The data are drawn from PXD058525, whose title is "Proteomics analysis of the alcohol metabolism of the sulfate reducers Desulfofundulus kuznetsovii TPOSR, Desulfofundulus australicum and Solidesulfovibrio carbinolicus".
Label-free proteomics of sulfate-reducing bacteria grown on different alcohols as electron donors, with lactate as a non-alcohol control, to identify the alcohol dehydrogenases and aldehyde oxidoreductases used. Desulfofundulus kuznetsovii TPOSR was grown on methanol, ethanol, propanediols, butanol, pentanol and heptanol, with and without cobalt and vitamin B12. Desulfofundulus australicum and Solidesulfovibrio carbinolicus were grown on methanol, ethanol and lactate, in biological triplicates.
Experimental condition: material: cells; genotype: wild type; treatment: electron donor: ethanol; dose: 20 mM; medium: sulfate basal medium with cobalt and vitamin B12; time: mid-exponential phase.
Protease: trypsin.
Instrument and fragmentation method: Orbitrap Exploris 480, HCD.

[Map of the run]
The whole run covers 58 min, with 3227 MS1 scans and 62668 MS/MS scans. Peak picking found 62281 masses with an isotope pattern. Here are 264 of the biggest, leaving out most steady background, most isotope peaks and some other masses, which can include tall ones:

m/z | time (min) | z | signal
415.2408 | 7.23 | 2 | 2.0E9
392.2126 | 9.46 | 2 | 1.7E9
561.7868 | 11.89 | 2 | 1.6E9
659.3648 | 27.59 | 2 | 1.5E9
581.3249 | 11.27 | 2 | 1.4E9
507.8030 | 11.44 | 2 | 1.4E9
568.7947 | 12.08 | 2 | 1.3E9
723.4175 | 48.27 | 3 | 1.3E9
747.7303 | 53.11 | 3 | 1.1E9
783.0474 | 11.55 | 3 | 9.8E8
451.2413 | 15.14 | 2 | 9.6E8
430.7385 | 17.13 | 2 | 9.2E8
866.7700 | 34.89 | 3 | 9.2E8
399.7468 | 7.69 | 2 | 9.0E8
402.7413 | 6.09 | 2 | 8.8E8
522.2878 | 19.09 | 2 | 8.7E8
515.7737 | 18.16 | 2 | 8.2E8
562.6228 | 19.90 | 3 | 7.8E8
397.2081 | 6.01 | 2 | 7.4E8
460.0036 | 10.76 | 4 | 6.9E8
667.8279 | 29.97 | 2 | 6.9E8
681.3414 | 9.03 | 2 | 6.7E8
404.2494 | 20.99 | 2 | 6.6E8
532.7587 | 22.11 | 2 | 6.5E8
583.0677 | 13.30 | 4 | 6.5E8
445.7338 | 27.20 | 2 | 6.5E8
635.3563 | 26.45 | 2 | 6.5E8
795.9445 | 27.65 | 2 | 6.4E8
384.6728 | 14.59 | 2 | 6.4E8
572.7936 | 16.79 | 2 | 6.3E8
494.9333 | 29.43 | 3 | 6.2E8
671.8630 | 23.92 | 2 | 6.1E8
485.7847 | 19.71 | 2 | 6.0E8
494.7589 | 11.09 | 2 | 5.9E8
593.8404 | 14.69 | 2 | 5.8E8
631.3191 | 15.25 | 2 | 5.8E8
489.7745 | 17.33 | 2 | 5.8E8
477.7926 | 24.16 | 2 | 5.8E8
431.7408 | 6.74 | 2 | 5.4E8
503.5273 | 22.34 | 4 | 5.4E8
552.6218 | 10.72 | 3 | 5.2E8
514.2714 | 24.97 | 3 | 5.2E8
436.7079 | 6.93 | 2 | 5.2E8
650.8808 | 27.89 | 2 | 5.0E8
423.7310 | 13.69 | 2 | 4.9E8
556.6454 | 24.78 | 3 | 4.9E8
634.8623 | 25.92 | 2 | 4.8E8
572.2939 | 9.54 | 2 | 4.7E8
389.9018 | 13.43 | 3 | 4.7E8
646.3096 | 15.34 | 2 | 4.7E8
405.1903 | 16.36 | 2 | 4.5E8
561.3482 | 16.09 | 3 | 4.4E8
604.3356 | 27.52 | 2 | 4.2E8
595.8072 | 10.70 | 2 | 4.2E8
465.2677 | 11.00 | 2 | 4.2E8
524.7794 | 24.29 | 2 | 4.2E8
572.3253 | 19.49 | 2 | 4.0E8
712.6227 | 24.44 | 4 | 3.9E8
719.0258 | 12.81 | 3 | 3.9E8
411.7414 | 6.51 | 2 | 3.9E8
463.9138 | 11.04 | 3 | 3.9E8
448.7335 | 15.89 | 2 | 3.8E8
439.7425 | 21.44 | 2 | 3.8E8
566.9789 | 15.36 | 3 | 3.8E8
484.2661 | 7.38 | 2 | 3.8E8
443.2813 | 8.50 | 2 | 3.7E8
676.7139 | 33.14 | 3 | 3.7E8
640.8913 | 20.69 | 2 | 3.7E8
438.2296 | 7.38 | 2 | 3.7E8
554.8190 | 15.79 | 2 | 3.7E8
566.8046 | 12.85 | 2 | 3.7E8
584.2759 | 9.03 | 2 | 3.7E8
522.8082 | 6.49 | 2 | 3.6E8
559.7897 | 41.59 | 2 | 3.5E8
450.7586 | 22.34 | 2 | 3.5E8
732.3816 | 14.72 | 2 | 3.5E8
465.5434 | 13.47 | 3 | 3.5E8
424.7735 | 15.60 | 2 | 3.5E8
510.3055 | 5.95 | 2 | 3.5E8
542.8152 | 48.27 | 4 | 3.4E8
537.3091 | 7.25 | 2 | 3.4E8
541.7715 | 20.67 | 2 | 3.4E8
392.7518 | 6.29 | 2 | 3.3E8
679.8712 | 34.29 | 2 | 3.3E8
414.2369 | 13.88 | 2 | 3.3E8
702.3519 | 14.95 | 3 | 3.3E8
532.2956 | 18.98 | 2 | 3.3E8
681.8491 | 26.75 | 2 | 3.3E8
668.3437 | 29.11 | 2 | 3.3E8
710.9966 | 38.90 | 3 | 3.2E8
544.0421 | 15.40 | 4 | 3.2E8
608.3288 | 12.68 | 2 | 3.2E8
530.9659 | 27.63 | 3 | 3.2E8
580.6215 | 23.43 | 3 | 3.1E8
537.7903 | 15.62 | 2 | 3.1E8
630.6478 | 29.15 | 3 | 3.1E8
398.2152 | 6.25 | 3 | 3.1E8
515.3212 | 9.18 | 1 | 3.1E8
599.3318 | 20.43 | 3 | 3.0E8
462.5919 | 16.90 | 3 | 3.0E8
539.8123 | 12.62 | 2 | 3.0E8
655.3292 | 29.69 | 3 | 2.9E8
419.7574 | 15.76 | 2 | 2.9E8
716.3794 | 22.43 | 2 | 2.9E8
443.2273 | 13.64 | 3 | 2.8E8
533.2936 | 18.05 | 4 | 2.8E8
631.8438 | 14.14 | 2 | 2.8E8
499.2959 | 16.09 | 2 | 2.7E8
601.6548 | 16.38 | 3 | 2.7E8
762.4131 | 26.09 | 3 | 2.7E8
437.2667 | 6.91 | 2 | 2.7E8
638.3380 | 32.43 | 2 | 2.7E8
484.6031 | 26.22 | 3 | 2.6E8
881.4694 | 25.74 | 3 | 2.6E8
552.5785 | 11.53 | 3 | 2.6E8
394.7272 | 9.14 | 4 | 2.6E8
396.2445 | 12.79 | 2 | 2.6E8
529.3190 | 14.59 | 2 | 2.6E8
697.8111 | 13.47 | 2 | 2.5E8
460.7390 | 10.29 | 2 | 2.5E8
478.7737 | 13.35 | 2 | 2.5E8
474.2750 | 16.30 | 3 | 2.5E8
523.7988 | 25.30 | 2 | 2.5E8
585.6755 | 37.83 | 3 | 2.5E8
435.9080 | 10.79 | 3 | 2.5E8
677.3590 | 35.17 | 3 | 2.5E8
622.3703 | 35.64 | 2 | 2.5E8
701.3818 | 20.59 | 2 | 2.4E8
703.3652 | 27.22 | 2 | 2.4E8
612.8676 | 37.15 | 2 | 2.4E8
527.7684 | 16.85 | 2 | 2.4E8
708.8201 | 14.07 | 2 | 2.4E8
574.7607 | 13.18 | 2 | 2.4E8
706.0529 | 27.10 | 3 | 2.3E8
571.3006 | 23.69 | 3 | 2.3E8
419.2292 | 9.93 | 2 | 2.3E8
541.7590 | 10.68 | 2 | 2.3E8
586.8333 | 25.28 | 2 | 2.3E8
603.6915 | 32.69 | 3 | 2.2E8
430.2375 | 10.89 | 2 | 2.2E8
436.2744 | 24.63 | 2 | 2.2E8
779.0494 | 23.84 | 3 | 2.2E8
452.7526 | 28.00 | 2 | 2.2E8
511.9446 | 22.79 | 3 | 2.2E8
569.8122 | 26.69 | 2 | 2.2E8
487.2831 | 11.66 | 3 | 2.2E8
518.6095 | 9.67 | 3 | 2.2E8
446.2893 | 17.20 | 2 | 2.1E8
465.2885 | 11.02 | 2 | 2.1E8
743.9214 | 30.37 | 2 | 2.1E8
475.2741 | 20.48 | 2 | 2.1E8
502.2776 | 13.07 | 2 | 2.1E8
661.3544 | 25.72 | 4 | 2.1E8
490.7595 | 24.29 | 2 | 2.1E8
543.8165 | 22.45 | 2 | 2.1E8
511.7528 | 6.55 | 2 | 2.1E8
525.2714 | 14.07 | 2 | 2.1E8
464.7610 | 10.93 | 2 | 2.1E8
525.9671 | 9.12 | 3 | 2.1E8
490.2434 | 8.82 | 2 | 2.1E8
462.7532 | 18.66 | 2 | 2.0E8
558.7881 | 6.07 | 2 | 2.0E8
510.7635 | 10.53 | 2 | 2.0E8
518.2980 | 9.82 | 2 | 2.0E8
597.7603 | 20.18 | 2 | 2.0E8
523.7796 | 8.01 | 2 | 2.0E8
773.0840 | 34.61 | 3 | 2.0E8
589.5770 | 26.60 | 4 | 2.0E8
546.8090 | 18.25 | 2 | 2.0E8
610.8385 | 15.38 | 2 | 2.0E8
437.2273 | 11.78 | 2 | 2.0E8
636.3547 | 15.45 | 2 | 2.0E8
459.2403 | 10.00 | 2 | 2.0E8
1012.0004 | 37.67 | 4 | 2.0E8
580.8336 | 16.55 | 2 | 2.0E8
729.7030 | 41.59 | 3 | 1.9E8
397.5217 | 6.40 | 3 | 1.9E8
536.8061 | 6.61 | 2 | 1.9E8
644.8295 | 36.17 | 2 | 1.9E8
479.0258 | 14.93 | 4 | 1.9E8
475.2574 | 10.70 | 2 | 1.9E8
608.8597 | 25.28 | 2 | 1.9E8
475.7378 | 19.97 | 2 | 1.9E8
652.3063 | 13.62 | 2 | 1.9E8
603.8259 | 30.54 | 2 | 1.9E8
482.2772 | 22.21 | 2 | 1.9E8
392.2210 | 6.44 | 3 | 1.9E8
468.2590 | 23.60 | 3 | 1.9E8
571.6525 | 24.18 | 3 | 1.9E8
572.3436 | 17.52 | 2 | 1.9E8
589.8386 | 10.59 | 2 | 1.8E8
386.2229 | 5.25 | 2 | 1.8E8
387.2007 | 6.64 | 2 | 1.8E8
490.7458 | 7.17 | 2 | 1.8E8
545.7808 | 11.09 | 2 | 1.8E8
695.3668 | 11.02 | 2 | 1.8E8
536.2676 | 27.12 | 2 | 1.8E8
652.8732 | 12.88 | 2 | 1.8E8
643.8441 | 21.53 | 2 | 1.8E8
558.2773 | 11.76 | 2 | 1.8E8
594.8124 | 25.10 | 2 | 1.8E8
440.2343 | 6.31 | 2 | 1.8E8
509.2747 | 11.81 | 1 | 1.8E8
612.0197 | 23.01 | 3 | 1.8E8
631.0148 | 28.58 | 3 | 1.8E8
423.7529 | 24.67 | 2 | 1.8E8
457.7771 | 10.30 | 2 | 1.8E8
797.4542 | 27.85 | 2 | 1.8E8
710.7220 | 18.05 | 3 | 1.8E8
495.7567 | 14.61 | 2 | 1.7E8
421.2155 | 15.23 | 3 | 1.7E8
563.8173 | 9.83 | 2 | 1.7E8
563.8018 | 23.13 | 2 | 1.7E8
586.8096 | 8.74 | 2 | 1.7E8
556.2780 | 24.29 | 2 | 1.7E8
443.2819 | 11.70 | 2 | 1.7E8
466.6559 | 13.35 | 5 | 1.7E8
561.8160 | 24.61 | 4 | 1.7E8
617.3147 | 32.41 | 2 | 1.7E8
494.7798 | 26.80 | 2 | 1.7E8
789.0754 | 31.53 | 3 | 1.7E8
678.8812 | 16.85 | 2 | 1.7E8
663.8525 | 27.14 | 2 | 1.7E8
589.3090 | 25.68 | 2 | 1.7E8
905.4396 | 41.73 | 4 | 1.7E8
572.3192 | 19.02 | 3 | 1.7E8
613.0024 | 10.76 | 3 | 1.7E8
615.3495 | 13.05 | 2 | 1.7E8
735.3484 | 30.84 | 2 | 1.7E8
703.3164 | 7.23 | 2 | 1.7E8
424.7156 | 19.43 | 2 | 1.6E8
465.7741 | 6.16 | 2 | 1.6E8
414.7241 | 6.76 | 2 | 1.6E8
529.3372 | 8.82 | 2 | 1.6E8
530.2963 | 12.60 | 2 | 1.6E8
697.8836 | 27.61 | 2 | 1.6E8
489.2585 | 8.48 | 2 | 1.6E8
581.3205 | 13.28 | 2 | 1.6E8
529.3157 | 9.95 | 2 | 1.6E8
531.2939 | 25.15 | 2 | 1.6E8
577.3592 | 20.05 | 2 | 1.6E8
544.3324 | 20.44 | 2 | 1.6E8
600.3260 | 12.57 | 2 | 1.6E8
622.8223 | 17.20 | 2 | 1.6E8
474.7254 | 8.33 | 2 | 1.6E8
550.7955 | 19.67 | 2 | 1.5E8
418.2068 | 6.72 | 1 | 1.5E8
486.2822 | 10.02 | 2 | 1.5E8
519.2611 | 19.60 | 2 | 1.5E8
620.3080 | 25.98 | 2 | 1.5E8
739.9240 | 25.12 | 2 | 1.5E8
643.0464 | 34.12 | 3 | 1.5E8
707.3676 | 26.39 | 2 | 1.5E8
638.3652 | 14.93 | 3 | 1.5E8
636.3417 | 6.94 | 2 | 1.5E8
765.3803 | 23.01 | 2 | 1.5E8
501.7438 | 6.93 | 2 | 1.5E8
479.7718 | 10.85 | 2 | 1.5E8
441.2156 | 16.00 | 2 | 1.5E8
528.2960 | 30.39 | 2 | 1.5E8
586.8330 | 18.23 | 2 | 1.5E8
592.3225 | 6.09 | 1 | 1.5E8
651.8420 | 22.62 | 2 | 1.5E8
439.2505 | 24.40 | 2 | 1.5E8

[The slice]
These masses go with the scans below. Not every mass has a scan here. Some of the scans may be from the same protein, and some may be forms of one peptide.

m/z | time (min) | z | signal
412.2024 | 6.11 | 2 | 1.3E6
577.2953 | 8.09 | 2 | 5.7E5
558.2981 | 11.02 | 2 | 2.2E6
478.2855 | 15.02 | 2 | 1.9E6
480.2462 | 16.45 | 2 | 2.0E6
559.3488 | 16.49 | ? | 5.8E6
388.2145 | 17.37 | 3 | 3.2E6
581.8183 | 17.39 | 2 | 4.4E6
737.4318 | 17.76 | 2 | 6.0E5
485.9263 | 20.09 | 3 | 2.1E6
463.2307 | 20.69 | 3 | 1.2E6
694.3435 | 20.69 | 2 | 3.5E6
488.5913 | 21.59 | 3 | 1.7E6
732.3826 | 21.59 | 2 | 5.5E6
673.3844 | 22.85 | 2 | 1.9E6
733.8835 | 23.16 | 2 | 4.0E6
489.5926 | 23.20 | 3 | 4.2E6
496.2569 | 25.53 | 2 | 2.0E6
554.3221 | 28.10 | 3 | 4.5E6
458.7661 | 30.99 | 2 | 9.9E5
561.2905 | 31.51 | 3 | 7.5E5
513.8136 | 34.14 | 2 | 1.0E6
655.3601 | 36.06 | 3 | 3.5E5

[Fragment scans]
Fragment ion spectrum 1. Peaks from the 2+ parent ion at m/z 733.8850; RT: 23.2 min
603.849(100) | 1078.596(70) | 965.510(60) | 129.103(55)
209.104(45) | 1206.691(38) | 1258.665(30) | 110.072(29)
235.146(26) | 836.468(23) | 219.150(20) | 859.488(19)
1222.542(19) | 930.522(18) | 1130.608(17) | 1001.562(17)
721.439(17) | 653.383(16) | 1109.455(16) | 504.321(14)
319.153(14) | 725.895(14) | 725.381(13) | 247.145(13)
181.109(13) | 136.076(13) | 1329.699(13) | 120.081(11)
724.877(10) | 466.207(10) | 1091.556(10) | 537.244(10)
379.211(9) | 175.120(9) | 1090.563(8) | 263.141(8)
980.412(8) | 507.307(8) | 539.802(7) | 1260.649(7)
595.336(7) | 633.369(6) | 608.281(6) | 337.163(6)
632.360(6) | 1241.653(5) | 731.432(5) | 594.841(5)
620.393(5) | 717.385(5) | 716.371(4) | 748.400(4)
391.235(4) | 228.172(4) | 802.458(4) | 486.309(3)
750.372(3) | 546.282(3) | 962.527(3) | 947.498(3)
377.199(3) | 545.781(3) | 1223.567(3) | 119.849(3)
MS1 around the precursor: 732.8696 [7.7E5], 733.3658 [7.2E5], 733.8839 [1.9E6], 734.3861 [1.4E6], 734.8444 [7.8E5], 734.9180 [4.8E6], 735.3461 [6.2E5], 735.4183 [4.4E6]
Sequences that fit:
* HAQEAAGAVAAIMAR | 99%
From: Glycerol-3-phosphate dehydrogenase (C3Y92_12695, A0A4P6HLH1, Solidesulfovibrio carbinolicus)
Fragment assignments:
175.12 y1+
377.20 y3+
632.36 y6+
731.43 y7+
802.46 y8+
859.49 y9+
930.52 y10+
1001.56 y11+
1130.61 y12+
1258.67 y13+
1329.70 y14+
209.10 b2+
337.16 b3+
466.21 b4+
537.24 b5+
608.28 b6+
1090.56 b12+
545.78 b12++
1241.65 y13-NH3+
319.15 b3-H2O+
181.11 a2+
724.88 parent-H2O++
725.38 parent-NH3++
110.07 immonium H
546.28 b12++ isotope

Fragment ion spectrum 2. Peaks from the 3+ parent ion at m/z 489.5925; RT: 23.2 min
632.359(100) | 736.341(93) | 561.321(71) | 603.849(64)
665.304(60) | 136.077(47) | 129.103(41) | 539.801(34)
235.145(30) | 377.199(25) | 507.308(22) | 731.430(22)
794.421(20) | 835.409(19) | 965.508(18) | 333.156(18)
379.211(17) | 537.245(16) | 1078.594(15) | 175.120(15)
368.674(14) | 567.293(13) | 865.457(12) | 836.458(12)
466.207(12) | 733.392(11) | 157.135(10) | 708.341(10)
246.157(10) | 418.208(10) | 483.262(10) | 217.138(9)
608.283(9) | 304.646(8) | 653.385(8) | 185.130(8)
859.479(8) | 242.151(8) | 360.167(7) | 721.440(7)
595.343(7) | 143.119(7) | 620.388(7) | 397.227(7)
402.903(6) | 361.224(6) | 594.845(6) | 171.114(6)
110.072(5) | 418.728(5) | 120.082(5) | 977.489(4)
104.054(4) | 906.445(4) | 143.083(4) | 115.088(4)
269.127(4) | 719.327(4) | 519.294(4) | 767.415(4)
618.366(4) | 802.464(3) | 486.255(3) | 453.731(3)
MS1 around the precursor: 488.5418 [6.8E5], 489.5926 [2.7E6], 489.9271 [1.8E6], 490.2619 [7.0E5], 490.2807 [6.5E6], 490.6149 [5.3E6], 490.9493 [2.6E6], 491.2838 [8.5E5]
Same neutral mass as scan 1, in a different charge state and at about the same time. Shared peaks include scan 1's b5+, b6+, y1+, y3+, y6+, y7+, y8+ and y9+.
Sequences that fit:
* HAQEAAGAVAAIMAR | 99%
From: Glycerol-3-phosphate dehydrogenase (C3Y92_12695, A0A4P6HLH1, Solidesulfovibrio carbinolicus)
Fragment assignments:
175.12 y1+
246.16 y2+
377.20 y3+
561.32 y5+
632.36 y6+
731.43 y7+
802.46 y8+
859.48 y9+
466.21 b4+
537.25 b5+
269.13 b5++
608.28 b6+
304.65 b6++
665.30 b7+
333.16 b7++
736.34 b8+
368.67 b8++
835.41 b9+
418.21 b9++
906.45 b10+
453.73 b10++
977.49 b11+
708.34 a8+
115.09 int AA-CO
143.08 int AA
143.12 int AV-CO
157.14 int AI-CO
171.11 int AV
185.13 int AI
242.15 int AVA
104.05 immonium M
110.07 immonium H
Probable co-eluting peptide: YVKLEDTIKGFR/3 at m/z 490.28, with y3+ 379.21, y4+ 507.31, y5+ 620.39, y6+ 721.44, y8+ 965.51, y9+ 1078.59

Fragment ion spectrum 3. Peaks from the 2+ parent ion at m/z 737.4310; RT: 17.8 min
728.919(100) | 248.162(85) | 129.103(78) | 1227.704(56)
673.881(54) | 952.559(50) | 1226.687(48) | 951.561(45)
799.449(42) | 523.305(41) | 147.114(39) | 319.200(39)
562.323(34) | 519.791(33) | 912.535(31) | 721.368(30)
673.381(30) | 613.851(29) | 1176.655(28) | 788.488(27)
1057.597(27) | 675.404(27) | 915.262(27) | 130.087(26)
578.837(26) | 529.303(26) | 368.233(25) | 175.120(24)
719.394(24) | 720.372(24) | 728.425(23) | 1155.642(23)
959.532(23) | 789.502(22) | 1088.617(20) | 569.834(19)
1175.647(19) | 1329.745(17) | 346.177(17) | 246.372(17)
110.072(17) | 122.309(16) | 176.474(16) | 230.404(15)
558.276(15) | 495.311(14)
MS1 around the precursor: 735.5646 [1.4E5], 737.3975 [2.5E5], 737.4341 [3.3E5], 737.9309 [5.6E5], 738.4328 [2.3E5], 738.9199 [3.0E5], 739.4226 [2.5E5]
Sequences that fit:
* KGLSHYLIGSVATK | 99%
From: Universal stress protein (C3Y92_02010, A0A4P6HG37, Solidesulfovibrio carbinolicus)
Fragment assignments:
147.11 y1+
248.16 y2+
319.20 y3+
562.32 y6+
675.40 y7+
788.49 y8+
951.56 y9+
1088.62 y10+
1175.65 y11+
673.38 y13++
523.31 b5+
799.45 b7+
912.54 b8+
1226.69 b12+
613.85 b12++
129.10 y1-H2O+
130.09 y1-NH3+
368.23 b4-H2O+
519.79 b10-H2O++
728.43 parent-H2O++
728.92 parent-NH3++
110.07 immonium H
952.56 y9+ isotope

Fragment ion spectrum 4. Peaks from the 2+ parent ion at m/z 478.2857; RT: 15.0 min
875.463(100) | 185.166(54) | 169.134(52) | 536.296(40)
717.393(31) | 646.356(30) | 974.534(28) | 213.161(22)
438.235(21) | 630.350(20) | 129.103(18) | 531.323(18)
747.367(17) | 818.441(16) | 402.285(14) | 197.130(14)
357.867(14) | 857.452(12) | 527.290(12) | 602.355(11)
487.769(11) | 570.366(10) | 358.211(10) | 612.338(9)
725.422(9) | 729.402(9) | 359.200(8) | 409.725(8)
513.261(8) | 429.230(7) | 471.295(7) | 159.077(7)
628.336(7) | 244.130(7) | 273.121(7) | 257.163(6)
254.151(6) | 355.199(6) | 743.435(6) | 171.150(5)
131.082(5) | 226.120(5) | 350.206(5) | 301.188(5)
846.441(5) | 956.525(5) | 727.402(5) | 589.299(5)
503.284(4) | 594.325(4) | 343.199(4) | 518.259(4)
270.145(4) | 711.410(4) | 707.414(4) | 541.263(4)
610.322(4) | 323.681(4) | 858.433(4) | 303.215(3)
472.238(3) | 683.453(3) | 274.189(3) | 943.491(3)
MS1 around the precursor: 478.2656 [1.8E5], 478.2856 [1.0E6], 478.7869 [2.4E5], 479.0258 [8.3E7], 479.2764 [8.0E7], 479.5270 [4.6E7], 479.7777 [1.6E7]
Sequences that fit:
* TGNIVLGPGK | 90%
From: Uncharacterized protein (C3Y92_19565, A0A4P6HR60, Solidesulfovibrio carbinolicus)
Fragment assignments:
301.19 y3+
358.21 y4+
471.30 y5+
570.37 y6+
683.45 y7+
159.08 b2+
273.12 b3+
129.10 y1-H2O+
131.08 a2+
Probable co-eluting peptide: IVVDKSTVPVGTADEVRK/4 at m/z 479.03, with b2+ 213.16, y2+ 303.22, y3+ 402.29, y5+ 646.36, y6+ 717.39, b7+ 743.44, y7+ 818.44, y8+ 875.46, y9+ 974.53

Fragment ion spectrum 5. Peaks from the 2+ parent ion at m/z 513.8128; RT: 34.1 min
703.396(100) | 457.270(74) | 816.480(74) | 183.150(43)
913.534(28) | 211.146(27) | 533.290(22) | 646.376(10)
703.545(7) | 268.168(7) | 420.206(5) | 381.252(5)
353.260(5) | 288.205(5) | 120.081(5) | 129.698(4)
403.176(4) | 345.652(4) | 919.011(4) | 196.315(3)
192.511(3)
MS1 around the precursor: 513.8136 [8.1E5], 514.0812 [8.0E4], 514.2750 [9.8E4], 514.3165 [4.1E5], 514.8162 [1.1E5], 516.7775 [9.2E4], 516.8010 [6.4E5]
Sequences that fit:
* LPLGLLNMR | 99%
From: Glycerol-3-phosphate dehydrogenase (C3Y92_12695, A0A4P6HLH1, Solidesulfovibrio carbinolicus)
Fragment assignments:
420.21 y3+
533.29 y4+
646.38 y5+
703.40 y6+
816.48 y7+
913.53 y8+
457.27 y8++
211.15 b2+
381.25 b4+
403.18 y3-NH3+
183.15 a2+
353.26 a4+
268.17 int PLG

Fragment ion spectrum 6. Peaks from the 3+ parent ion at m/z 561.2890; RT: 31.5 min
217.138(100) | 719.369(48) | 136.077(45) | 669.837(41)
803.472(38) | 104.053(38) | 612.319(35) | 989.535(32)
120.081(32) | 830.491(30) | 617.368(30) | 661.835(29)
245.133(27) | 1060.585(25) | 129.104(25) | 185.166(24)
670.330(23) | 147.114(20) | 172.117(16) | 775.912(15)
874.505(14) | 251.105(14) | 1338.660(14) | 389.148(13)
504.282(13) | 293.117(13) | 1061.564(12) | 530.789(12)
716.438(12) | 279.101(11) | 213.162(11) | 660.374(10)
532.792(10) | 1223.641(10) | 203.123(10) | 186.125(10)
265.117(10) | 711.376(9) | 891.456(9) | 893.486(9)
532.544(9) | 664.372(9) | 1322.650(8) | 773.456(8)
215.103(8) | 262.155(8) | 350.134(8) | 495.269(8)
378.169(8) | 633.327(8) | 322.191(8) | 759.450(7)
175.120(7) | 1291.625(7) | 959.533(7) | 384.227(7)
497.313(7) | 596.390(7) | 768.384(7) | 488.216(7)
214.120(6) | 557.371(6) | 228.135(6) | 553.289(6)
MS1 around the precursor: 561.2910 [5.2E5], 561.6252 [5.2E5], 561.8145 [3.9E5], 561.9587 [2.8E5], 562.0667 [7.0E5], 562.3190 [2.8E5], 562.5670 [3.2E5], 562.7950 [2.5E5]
Sequences that fit:
* MLVDYADTLDRLEK | 99%
From: Uncharacterized protein (C3Y92_19565, A0A4P6HR60, Solidesulfovibrio carbinolicus)
Fragment assignments:
147.11 y1+
660.37 y5+
773.46 y6+
874.51 y7+
989.54 y8+
495.27 y8++
530.79 y9++
1223.64 y10+
612.32 y10++
1338.66 y11+
669.84 y11++
719.37 y12++
775.91 y13++
245.13 b2+
768.38 b13++
129.10 y1-H2O+
217.14 a2+
185.17 int LV-CO
213.16 int LV
215.10 int VD
251.11 int DY-CO
279.10 int DY
350.13 int DYA
378.17 int VDY
104.05 immonium M
136.08 immonium Y

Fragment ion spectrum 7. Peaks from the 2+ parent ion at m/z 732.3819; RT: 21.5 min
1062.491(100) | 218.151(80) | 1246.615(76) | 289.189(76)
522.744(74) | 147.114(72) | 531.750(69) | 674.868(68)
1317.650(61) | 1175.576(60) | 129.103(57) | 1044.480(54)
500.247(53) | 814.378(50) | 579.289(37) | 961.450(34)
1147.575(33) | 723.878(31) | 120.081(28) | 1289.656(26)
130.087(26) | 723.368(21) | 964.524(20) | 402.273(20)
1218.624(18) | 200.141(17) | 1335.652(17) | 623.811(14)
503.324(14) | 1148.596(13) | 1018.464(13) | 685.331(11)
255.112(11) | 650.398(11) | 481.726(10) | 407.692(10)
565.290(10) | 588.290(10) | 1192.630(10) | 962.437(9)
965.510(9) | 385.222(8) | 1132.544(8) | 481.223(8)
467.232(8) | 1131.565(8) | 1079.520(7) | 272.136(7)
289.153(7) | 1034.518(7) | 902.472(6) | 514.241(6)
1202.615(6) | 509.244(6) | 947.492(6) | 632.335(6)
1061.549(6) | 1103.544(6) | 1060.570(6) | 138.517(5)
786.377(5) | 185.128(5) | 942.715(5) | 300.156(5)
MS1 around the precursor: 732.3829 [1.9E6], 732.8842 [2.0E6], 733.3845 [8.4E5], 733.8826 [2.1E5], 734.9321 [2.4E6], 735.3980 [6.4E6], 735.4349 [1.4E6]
Sequences that fit:
* DRLDGQEFTIAAK | 99%
From: Glycerol-3-phosphate dehydrogenase (C3Y92_12695, A0A4P6HLH1, Solidesulfovibrio carbinolicus)
Fragment assignments:
147.11 y1+
218.15 y2+
289.19 y3+
402.27 y4+
503.32 y5+
650.40 y6+
964.52 y9+
1192.63 y11+
674.87 y12++
272.14 b2+
385.22 b3+
500.25 b4+
685.33 b6+
814.38 b7+
407.69 b7++
961.45 b8+
481.22 b8++
1062.49 b9+
531.75 b9++
1175.58 b10+
588.29 b10++
1246.62 b11+
623.81 b11++
1317.65 b12+
129.10 y1-H2O+
130.09 y1-NH3+
200.14 y2-H2O+
947.49 y9-NH3+
255.11 b2-NH3+
1044.48 b9-H2O+
522.74 b9-H2O++
579.29 b10-H2O++
786.38 a7+
1147.58 a10+
1218.62 a11+
1289.66 a12+
185.13 int IA
120.08 immonium F

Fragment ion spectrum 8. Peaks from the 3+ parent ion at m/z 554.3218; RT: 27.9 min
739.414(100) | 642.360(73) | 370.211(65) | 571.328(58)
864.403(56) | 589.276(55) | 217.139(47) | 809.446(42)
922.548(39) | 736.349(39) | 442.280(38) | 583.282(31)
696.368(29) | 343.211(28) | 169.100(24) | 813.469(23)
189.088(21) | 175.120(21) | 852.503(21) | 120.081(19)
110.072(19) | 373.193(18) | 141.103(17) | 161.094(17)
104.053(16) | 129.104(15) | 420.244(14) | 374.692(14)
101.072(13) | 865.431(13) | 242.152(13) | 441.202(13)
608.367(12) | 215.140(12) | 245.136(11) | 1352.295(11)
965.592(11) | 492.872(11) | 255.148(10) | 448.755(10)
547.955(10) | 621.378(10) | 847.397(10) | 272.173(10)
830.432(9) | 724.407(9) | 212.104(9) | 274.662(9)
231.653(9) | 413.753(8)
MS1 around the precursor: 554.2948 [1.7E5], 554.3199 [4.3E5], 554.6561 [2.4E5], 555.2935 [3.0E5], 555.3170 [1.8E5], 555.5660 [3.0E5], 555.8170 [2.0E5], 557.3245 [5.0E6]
Sequences that fit:
* TSSGIHILLPAEVAPR | 99%
From: Glycerol-3-phosphate dehydrogenase (C3Y92_12695, A0A4P6HLH1, Solidesulfovibrio carbinolicus)
Fragment assignments:
175.12 y1+
272.17 y2+
343.21 y3+
442.28 y4+
571.33 y5+
642.36 y6+
739.41 y7+
370.21 y7++
852.50 y8+
965.59 y9+
608.37 y11++
189.09 b2+
583.28 b6+
696.37 b7+
922.55 b9+
255.15 y2-NH3+
161.09 a2+
141.10 int PA-CO
169.10 int PA
110.07 immonium H
Probable co-eluting peptide: MIQFPMADR/2 at m/z 554.77, with b3+ 373.19, y5+ 589.28, y6+ 736.35, y7+ 864.40

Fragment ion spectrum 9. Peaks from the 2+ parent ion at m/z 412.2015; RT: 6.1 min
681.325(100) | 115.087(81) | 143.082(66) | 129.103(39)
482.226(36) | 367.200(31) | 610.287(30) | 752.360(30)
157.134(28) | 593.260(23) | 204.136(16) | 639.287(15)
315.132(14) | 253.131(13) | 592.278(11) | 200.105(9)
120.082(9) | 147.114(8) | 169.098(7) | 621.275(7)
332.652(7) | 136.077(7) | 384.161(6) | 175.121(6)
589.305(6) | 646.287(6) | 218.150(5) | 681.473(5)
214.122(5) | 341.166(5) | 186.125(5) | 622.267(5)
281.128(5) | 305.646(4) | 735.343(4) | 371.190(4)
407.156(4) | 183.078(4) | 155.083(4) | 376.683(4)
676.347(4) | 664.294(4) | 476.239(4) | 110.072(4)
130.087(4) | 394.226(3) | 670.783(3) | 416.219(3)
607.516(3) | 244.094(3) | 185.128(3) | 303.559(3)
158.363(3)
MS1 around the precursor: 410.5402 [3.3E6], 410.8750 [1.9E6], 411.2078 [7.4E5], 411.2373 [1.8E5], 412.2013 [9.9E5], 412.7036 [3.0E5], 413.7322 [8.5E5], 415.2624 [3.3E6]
Sequences that fit:
* AAAQDYGK | 90%
From: Universal stress protein (C3Y92_02010, A0A4P6HG37, Solidesulfovibrio carbinolicus)
Fragment assignments:
147.11 y1+
204.14 y2+
367.20 y3+
482.23 y4+
610.29 y5+
305.65 y5++
681.33 y6+
341.17 y6++
752.36 y7+
376.68 y7++
143.08 b2+
214.12 b3+
129.10 y1-H2O+
130.09 y1-NH3+
592.28 y5-H2O+
593.26 y5-NH3+
664.29 y6-NH3+
332.65 y6-NH3++
735.34 y7-NH3+
115.09 a2+
186.13 a3+
200.11 int AQ
244.09 int QD
315.13 int AQD
407.16 int QDY
136.08 immonium Y

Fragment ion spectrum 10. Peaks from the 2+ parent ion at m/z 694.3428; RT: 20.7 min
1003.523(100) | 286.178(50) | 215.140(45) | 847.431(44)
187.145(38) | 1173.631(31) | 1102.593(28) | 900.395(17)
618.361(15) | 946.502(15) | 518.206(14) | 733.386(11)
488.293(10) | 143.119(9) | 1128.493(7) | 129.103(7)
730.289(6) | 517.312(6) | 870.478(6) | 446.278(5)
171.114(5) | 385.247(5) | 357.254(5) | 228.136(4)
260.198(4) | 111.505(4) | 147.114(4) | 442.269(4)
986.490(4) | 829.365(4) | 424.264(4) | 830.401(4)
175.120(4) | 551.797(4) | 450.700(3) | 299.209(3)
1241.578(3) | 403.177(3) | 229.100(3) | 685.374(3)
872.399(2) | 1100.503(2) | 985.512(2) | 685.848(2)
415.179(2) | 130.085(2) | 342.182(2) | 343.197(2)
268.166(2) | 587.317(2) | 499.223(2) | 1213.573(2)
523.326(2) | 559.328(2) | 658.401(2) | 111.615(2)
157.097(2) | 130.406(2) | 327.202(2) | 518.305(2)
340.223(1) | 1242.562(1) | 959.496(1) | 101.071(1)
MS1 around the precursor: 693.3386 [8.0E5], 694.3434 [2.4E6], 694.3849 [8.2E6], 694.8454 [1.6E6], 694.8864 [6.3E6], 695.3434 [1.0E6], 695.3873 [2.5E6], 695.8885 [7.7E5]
Sequences that fit:
* RMDDPDVAPMLK | 99%
From: Glycerol-3-phosphate dehydrogenase (C3Y92_12695, A0A4P6HLH1, Solidesulfovibrio carbinolicus)
Fragment assignments:
147.11 y1+
260.20 y2+
488.29 y4+
559.33 y5+
658.40 y6+
870.48 y8+
985.51 y9+
403.18 b3+
518.21 b4+
730.29 b6+
829.37 b7+
415.18 b7++
900.40 b8+
450.70 b8++
499.22 b9++
1128.49 b10+
1241.58 b11+
129.10 y1-H2O+
130.09 y1-NH3+
1213.57 y11-H2O+
872.40 a8+
Probable co-eluting peptide: TLAVGVNDTAGTIR/2 at m/z 694.38, with y1+ 175.12, b2+ 215.14, b3+ 286.18, b4+ 385.25, b5+ 442.27, y4+ 446.28, y5+ 517.31, y6+ 618.36, y7+ 733.39, y8+ 847.43, y9+ 946.50, y10+ 1003.52, y11+ 1102.59, y12+ 1173.63

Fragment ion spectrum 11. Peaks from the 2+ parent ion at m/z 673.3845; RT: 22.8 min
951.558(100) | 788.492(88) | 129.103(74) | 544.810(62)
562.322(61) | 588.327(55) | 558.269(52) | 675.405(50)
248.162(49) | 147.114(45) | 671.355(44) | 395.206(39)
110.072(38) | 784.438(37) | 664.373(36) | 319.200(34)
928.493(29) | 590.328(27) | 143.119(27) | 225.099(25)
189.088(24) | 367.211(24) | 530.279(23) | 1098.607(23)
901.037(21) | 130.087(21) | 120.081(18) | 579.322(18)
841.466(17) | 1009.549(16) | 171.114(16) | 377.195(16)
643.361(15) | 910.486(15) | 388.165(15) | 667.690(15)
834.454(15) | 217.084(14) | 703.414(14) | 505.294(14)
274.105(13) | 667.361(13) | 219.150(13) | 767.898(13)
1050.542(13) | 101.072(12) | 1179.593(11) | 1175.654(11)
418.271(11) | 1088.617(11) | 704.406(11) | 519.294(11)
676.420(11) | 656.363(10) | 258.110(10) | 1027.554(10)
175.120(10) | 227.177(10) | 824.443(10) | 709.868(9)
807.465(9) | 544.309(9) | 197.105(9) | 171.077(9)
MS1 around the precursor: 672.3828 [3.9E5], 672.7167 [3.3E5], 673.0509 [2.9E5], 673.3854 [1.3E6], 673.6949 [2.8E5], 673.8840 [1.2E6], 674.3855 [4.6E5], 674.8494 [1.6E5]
Against scan 3, the neutral mass is about 128.09 Da lighter. The peaks in common include scan 3's y2+, y3+, y6+, y7+, y8+, y9+, y10+ and y11+. Moved by the same mass: scan 3's b5+ to 395.21 (b4+ here), b7+ to 671.36 (b6+ here), b8+ to 784.44 (b7+ here), b12+ to 1098.61 (b11+ here).
Sequences that fit:
* GLSHYLIGSVATK | 99%
From: Universal stress protein (C3Y92_02010, A0A4P6HG37, Solidesulfovibrio carbinolicus)
Fragment assignments:
147.11 y1+
248.16 y2+
319.20 y3+
418.27 y4+
562.32 y6+
675.41 y7+
788.49 y8+
951.56 y9+
1088.62 y10+
544.81 y10++
1175.65 y11+
588.33 y11++
171.11 b2+
395.21 b4+
558.27 b5+
671.36 b6+
784.44 b7+
841.47 b8+
928.49 b9+
1027.55 b10+
1098.61 b11+
129.10 y1-H2O+
130.09 y1-NH3+
544.31 y6-H2O+
579.32 y11-H2O++
377.20 b4-H2O+
910.49 b9-H2O+
1009.55 b10-H2O+
143.12 a2+
367.21 a4+
643.36 a6+
664.37 parent-H2O++
197.11 int SH-CO
225.10 int SH
227.18 int LI
388.17 int SHY
110.07 immonium H
Probable co-eluting peptide: QELIVQKESEMLASEKR/3 at m/z 673.36, with y1+ 175.12, b2+ 258.11, y4+ 519.29, y5+ 590.33, y6+ 703.41, y7+ 834.45

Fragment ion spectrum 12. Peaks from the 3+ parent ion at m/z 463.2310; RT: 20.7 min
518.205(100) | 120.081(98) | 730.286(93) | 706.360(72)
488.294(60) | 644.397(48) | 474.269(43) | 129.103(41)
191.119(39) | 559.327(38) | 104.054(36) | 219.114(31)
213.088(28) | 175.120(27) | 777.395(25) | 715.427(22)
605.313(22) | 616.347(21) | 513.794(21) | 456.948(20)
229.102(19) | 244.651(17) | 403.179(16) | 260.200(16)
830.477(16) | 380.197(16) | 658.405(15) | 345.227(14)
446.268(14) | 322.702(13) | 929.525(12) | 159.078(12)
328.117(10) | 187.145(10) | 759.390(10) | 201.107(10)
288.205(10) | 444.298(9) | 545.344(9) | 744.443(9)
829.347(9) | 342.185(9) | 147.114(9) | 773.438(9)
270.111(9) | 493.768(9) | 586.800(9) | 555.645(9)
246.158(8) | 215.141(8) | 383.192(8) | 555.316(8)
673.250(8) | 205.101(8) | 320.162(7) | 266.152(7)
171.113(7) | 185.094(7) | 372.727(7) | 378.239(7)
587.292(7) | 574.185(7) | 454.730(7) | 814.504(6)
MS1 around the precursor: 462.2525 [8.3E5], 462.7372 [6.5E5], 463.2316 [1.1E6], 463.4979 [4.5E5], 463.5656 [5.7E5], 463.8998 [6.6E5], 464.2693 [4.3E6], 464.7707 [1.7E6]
The same neutral mass as scan 10, at another charge and at about the same time. Recurring here: that scan's b4+, b6+, b7+, y1+, y2+, y4+, y5+ and y6+.
Sequences that fit:
* RMDDPDVAPMLK | 99%
From: Glycerol-3-phosphate dehydrogenase (C3Y92_12695, A0A4P6HLH1, Solidesulfovibrio carbinolicus)
Fragment assignments:
147.11 y1+
260.20 y2+
488.29 y4+
244.65 y4++
559.33 y5+
658.41 y6+
773.44 y7+
403.18 b3+
518.21 b4+
730.29 b6+
829.35 b7+
129.10 y1-H2O+
328.12 int DDP
342.19 int PML
104.05 immonium M
Probable co-eluting peptide: FATMGELR/2 at m/z 462.74, with y1+ 175.12, b2+ 219.11, y2+ 288.21, b3+ 320.16, y4+ 474.27, y5+ 605.31, y6+ 706.36, y7+ 777.40

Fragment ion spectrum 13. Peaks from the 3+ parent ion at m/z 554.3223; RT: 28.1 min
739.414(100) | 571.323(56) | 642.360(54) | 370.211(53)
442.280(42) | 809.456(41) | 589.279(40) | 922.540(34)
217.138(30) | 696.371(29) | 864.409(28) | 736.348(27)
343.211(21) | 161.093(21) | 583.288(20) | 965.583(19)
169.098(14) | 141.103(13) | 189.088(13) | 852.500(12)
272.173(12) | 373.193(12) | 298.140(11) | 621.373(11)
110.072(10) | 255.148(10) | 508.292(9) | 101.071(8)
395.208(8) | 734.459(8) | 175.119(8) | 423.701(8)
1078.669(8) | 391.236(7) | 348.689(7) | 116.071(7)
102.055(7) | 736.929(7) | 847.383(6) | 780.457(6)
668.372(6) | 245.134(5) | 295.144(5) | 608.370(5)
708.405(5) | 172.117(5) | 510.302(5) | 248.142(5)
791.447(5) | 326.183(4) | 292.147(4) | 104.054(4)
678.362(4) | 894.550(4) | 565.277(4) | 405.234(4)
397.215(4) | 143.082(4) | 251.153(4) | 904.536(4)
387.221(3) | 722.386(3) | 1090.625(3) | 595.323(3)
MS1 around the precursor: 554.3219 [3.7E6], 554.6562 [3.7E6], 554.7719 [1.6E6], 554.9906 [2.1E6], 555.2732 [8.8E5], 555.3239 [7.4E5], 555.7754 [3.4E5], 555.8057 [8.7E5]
The same precursor as scan 8 and at about the same time. The peaks in common include scan 8's y4+, y5+, y6+, y7+, y7++, y8+, y9+ and y11++.
Sequences that fit:
* TSSGIHILLPAEVAPR | 99%
From: Glycerol-3-phosphate dehydrogenase (C3Y92_12695, A0A4P6HLH1, Solidesulfovibrio carbinolicus)
Fragment assignments:
175.12 y1+
272.17 y2+
343.21 y3+
442.28 y4+
571.32 y5+
642.36 y6+
739.41 y7+
370.21 y7++
852.50 y8+
965.58 y9+
1078.67 y10+
608.37 y11++
780.46 y15++
189.09 b2+
583.29 b6+
292.15 b6++
696.37 b7+
348.69 b7++
809.46 b8+
405.23 b8++
922.54 b9+
510.30 b10++
1090.63 b11+
255.15 y2-NH3+
326.18 y3-NH3+
722.39 y7-NH3+
565.28 b6-H2O+
678.36 b7-H2O+
791.45 b8-H2O+
904.54 b9-H2O+
161.09 a2+
668.37 a7+
894.55 a9+
141.10 int PA-CO
169.10 int PA
251.15 int IH
298.14 int PAE
395.21 int SGIH
102.06 immonium E
110.07 immonium H
Probable co-eluting peptide: MIQFPMADR/2 at m/z 554.77, with b2+ 245.13, b3+ 373.19, y5+ 589.28, y6+ 736.35, y7+ 864.41

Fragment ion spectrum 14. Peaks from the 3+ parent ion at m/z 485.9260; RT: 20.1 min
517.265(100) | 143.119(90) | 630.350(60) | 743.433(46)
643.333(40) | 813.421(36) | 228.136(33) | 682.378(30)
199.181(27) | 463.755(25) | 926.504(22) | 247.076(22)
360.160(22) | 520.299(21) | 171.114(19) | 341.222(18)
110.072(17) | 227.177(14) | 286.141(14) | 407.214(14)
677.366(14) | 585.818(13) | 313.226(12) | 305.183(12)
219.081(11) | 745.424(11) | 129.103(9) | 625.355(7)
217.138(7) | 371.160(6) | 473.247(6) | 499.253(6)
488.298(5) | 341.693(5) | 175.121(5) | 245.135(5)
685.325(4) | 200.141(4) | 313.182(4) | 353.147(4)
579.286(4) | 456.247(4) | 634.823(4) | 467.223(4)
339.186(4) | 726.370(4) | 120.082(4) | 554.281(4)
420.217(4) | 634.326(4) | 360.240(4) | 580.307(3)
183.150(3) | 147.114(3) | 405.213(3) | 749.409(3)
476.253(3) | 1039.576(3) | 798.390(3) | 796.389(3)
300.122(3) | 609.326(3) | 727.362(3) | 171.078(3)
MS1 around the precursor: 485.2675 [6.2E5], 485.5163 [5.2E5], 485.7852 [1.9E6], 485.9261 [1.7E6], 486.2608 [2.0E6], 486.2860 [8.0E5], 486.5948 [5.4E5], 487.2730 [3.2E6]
Sequences that fit:
* GIDMIIMGHQGRK | 99%
From: Universal stress protein (C3Y92_02010, A0A4P6HG37, Solidesulfovibrio carbinolicus)
Fragment assignments:
147.11 y1+
360.24 y3+
488.30 y4+
625.36 y5+
313.18 y5++
682.38 y6+
341.69 y6++
813.42 y7+
407.21 y7++
926.50 y8+
463.76 y8++
520.30 y9++
585.82 y10++
643.33 y11++
171.11 b2+
286.14 b3+
129.10 y1-H2O+
796.39 y7-NH3+
634.33 y11-H2O++
634.82 y11-NH3++
143.12 a2+
199.18 int II-CO
217.14 int MI-CO
219.08 int DM-CO
227.18 int II
245.14 int MI
247.08 int DM
360.16 int IDM
473.25 int IDMI
110.07 immonium H
Probable co-eluting peptide: GGIIIPDSAK/2 at m/z 485.78, with b3+ 228.14, y3+ 305.18, b4+ 341.22, y5+ 517.27, y6+ 630.35, y7+ 743.43

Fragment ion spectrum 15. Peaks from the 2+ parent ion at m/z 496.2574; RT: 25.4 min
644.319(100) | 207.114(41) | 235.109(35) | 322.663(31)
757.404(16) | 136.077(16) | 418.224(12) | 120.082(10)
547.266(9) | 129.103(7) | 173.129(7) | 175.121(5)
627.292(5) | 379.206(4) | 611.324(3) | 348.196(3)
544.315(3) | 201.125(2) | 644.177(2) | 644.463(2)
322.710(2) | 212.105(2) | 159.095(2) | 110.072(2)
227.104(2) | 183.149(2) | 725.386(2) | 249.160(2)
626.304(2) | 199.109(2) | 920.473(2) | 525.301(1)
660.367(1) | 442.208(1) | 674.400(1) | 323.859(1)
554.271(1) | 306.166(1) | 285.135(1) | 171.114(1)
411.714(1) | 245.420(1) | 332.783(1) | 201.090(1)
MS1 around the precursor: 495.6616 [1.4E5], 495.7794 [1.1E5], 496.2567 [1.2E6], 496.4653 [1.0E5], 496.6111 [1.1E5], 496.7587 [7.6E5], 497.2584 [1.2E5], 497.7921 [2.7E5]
Sequences that fit:
* AYLPEGWR | 99%
From: Glycerol-3-phosphate dehydrogenase (C3Y92_12695, A0A4P6HLH1, Solidesulfovibrio carbinolicus)
Fragment assignments:
175.12 y1+
418.22 y3+
547.27 y4+
644.32 y5+
322.66 y5++
757.40 y6+
379.21 y6++
920.47 y7+
235.11 b2+
348.20 b3+
626.30 y5-H2O+
627.29 y5-NH3+
207.11 a2+
199.11 int PE-CO
227.10 int PE
136.08 immonium Y
159.10 immonium W

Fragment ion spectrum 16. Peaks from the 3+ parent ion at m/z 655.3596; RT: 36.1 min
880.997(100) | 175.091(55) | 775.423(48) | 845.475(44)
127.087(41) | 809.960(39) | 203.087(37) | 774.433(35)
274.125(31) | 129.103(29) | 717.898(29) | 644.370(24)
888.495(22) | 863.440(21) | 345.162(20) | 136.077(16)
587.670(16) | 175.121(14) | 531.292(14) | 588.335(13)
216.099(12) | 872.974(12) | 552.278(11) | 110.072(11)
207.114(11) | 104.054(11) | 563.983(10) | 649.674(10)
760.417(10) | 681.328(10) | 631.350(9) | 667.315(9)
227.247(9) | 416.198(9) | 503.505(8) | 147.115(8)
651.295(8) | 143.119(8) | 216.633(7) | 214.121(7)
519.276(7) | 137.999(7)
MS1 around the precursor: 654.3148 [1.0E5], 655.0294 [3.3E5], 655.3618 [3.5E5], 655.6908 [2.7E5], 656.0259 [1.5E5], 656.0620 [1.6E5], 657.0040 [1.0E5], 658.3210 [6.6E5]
Sequences that fit: unassigned

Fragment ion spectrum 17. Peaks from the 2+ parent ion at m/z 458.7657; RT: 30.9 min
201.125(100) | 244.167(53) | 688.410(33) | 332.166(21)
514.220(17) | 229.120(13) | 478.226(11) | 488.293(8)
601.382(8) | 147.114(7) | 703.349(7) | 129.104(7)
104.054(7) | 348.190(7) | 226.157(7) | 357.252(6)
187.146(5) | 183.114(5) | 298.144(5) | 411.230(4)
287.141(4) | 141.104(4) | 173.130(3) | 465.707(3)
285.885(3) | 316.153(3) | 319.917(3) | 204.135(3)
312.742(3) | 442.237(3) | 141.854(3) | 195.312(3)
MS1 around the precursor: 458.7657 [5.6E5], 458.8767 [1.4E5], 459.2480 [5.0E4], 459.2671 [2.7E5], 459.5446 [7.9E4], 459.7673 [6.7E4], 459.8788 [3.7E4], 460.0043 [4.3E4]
Sequences that fit:
* DLSLMIPK | 99%
From: Glycerol-3-phosphate dehydrogenase (C3Y92_12695, A0A4P6HLH1, Solidesulfovibrio carbinolicus)
Fragment assignments:
147.11 y1+
244.17 y2+
357.25 y3+
488.29 y4+
601.38 y5+
688.41 y6+
229.12 b2+
316.15 b3+
129.10 y1-H2O+
226.16 y2-H2O+
298.14 b3-H2O+
411.23 b4-H2O+
201.13 a2+
332.17 int SLM
104.05 immonium M

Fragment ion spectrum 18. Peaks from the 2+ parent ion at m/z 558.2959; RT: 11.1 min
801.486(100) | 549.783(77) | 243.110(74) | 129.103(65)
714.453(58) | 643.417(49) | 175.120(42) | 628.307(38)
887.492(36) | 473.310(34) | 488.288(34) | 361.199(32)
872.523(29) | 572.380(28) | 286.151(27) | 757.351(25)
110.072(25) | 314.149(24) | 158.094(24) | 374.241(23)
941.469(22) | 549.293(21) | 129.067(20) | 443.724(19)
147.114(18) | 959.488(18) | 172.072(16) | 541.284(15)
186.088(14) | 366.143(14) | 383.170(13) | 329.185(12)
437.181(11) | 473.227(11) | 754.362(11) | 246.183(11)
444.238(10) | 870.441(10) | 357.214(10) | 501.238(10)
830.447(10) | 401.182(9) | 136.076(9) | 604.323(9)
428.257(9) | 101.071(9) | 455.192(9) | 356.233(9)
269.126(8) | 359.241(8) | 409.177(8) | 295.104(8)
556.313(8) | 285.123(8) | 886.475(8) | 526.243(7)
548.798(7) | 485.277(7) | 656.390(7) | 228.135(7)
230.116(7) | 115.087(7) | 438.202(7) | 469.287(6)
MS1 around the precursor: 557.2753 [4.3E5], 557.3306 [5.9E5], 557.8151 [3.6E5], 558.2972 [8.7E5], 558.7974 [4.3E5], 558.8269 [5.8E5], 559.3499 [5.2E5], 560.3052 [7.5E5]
Sequences that fit:
* REGVADELAR | 99%
From: Glycerol-3-phosphate dehydrogenase (C3Y92_12695, A0A4P6HLH1, Solidesulfovibrio carbinolicus)
Fragment assignments:
175.12 y1+
359.24 y3+
488.29 y4+
830.45 y8+
959.49 y9+
286.15 b2+
628.31 b6+
757.35 b7+
870.44 b8+
941.47 b9+
158.09 y1-NH3+
269.13 b2-NH3+
549.29 parent-H2O++
549.78 parent-NH3++
228.14 int GVA
Probable co-eluting peptide: AGNASAAVVQVK/2 at m/z 557.82, with b2+ 129.07, y1+ 147.11, b3+ 243.11, y2+ 246.18, b4+ 314.15, y3+ 374.24, b5+ 401.18, y4+ 473.31, y5+ 572.38, y6+ 643.42, y7+ 714.45, y8+ 801.49, y9+ 872.52

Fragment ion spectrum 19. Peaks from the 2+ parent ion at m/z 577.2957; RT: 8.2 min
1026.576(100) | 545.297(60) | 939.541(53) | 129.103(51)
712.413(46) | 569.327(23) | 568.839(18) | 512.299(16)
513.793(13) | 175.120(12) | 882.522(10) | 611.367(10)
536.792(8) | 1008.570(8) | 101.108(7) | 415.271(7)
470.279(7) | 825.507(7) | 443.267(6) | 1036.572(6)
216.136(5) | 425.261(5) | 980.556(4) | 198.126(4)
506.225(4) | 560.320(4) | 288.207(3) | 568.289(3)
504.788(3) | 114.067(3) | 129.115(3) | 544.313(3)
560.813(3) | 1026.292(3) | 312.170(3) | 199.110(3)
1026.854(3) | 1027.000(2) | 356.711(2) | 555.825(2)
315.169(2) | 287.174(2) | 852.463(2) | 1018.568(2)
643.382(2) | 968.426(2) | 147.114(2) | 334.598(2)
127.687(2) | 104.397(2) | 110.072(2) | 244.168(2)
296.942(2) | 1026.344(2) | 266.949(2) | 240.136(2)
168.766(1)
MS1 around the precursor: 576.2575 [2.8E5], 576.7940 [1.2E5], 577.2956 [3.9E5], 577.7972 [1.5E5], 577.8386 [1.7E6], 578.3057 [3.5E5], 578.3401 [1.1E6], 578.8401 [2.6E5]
Sequences that fit: unknown
Some peaks fit a peptide that may have been co-isolated: KSGGITVSHLR/2 at m/z 577.84, with y1+ 175.12, b2+ 216.14, y3+ 425.26, y5+ 611.37, b7+ 643.38, y6+ 712.41, y9+ 939.54, b10+ 980.56, y10+ 1026.58

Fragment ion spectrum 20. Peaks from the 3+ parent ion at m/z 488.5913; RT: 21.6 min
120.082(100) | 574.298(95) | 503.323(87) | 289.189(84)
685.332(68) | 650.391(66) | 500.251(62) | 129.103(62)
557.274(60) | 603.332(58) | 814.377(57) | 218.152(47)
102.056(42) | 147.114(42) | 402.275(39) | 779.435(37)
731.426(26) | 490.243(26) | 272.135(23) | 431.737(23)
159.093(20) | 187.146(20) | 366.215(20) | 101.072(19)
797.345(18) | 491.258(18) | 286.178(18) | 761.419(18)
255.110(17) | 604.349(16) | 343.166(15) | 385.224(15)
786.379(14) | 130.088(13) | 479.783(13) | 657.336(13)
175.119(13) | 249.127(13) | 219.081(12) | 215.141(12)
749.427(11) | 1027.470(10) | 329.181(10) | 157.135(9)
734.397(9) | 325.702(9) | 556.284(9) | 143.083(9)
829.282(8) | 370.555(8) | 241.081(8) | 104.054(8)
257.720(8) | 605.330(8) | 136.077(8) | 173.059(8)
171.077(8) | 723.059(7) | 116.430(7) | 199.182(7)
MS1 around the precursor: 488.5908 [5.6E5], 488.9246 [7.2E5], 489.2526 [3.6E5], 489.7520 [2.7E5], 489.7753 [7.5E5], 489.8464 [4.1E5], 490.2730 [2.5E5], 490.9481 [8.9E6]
Same neutral mass as scan 7, at another charge and at about the same time. Recurring here: that scan's b6+, b7+, y1+, y2+, y3+, y4+, y5+ and y6+.
Sequences that fit:
* DRLDGQEFTIAAK | 99%
From: Glycerol-3-phosphate dehydrogenase (C3Y92_12695, A0A4P6HLH1, Solidesulfovibrio carbinolicus)
Fragment assignments:
147.11 y1+
218.15 y2+
289.19 y3+
402.28 y4+
503.32 y5+
650.39 y6+
325.70 y6++
779.44 y7+
272.14 b2+
385.22 b3+
500.25 b4+
557.27 b5+
685.33 b6+
343.17 b6++
814.38 b7+
129.10 y1-H2O+
130.09 y1-NH3+
761.42 y7-H2O+
255.11 b2-NH3+
797.35 b7-NH3+
657.34 a6+
786.38 a7+
143.08 int AA
173.06 int DG
187.15 int TI-CO
215.14 int TI
249.13 int FT
286.18 int TIA
491.26 int EFTI
101.07 immonium Q
102.06 immonium E
120.08 immonium F

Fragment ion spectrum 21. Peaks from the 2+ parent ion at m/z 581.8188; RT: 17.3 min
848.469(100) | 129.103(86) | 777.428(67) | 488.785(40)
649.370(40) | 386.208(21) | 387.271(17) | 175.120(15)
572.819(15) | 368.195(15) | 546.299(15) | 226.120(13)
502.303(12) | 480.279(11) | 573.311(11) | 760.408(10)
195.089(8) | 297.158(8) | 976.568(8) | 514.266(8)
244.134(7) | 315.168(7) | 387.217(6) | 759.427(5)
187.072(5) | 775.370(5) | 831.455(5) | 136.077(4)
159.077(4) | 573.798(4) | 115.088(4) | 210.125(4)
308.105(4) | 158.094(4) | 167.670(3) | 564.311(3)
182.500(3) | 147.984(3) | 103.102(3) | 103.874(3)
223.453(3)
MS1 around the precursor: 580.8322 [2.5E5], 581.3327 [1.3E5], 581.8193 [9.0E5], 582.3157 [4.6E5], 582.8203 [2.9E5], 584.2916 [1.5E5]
Sequences that fit:
* ADKAQFDLVR | 99%
From: Glycerol-3-phosphate dehydrogenase (C3Y92_12695, A0A4P6HLH1, Solidesulfovibrio carbinolicus)
Fragment assignments:
175.12 y1+
387.27 y3+
502.30 y4+
649.37 y5+
777.43 y6+
848.47 y7+
976.57 y8+
488.79 y8++
546.30 y9++
187.07 b2+
315.17 b3+
386.21 b4+
514.27 b5+
158.09 y1-NH3+
759.43 y6-H2O+
760.41 y6-NH3+
297.16 b3-H2O+
368.20 b4-H2O+
159.08 a2+
572.82 parent-H2O++

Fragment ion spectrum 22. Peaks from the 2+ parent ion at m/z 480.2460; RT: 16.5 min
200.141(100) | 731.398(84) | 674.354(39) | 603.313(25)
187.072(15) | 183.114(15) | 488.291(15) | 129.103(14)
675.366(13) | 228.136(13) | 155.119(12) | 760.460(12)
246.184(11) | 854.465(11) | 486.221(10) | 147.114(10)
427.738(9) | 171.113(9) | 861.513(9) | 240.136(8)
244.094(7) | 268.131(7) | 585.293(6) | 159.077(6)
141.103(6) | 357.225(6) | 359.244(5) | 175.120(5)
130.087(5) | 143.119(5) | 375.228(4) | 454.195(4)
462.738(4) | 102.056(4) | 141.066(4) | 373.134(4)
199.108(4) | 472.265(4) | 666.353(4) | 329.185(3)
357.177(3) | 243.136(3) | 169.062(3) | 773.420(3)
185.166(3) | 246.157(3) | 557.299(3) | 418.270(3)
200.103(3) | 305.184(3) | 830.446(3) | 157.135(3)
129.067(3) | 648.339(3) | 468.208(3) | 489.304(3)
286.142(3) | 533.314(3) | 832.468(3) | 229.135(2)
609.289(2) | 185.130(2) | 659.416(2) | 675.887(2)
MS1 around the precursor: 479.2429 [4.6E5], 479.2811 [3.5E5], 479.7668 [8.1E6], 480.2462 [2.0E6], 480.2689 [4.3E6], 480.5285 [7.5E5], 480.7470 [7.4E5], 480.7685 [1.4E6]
Relative to scan 18, this peptide measures about 156.10 Da lighter. Recurring here: scan 18's y1+, y3+, y4+ and y8+.
Sequences that fit:
* EGVADELAR | 99%
From: Glycerol-3-phosphate dehydrogenase (C3Y92_12695, A0A4P6HLH1, Solidesulfovibrio carbinolicus)
Fragment assignments:
175.12 y1+
246.16 y2+
359.24 y3+
488.29 y4+
603.31 y5+
674.35 y6+
773.42 y7+
830.45 y8+
187.07 b2+
286.14 b3+
357.18 b4+
585.29 y5-H2O+
169.06 b2-H2O+
268.13 b3-H2O+
454.20 b5-H2O+
102.06 a1+
159.08 a2+
329.19 a4+
228.14 int GVA

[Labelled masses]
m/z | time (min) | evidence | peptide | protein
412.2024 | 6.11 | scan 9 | AAAQDYGK | Universal stress protein (A0A4P6HG37)
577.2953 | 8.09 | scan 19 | unknown | -
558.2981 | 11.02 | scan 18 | REGVADELAR | Glycerol-3-phosphate dehydrogenase (A0A4P6HLH1)
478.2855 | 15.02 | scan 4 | TGNIVLGPGK | Uncharacterized protein (A0A4P6HR60)
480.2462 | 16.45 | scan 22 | EGVADELAR | Glycerol-3-phosphate dehydrogenase (A0A4P6HLH1)
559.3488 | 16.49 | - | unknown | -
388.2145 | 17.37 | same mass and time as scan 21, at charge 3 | ADKAQFDLVR | Glycerol-3-phosphate dehydrogenase (A0A4P6HLH1)
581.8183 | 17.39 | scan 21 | ADKAQFDLVR | Glycerol-3-phosphate dehydrogenase (A0A4P6HLH1)
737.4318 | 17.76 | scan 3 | KGLSHYLIGSVATK | Universal stress protein (A0A4P6HG37)
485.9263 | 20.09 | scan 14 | GIDMIIMGHQGRK | Universal stress protein (A0A4P6HG37)
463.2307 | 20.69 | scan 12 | RMDDPDVAPMLK | Glycerol-3-phosphate dehydrogenase (A0A4P6HLH1)
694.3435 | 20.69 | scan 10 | RMDDPDVAPMLK | Glycerol-3-phosphate dehydrogenase (A0A4P6HLH1)
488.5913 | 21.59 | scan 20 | DRLDGQEFTIAAK | Glycerol-3-phosphate dehydrogenase (A0A4P6HLH1)
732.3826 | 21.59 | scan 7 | DRLDGQEFTIAAK | Glycerol-3-phosphate dehydrogenase (A0A4P6HLH1)
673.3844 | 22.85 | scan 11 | GLSHYLIGSVATK | Universal stress protein (A0A4P6HG37)
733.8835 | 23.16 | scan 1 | HAQEAAGAVAAIMAR | Glycerol-3-phosphate dehydrogenase (A0A4P6HLH1)
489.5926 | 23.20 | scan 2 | HAQEAAGAVAAIMAR | Glycerol-3-phosphate dehydrogenase (A0A4P6HLH1)
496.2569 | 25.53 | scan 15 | AYLPEGWR | Glycerol-3-phosphate dehydrogenase (A0A4P6HLH1)
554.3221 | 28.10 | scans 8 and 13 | TSSGIHILLPAEVAPR | Glycerol-3-phosphate dehydrogenase (A0A4P6HLH1)
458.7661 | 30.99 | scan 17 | DLSLMIPK | Glycerol-3-phosphate dehydrogenase (A0A4P6HLH1)
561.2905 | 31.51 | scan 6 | MLVDYADTLDRLEK | Uncharacterized protein (A0A4P6HR60)
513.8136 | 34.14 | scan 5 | LPLGLLNMR | Glycerol-3-phosphate dehydrogenase (A0A4P6HLH1)
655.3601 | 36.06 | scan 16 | unknown | -

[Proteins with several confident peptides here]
- Scans 1, 2, 5, 7, 8, 10, 12, 13, 15, 17, 18, 20, 21 and 22: 10 peptides of Glycerol-3-phosphate dehydrogenase (C3Y92_12695, A0A4P6HLH1, Solidesulfovibrio carbinolicus). These scans cover residues 75-84, 212-224, 239-274, 413-420, 425-434 and 491-514 of its 552 residues.
- Scans 3, 9, 11 and 14: 4 peptides of Universal stress protein (C3Y92_02010, A0A4P6HG37, Solidesulfovibrio carbinolicus). These scans cover residues 62-69 and 100-125 of its 138 residues.
- Scans 4 and 6: 2 peptides of Uncharacterized protein (C3Y92_19565, A0A4P6HR60, Solidesulfovibrio carbinolicus). These scans cover residues 1-14 and 72-81 of its 161 residues.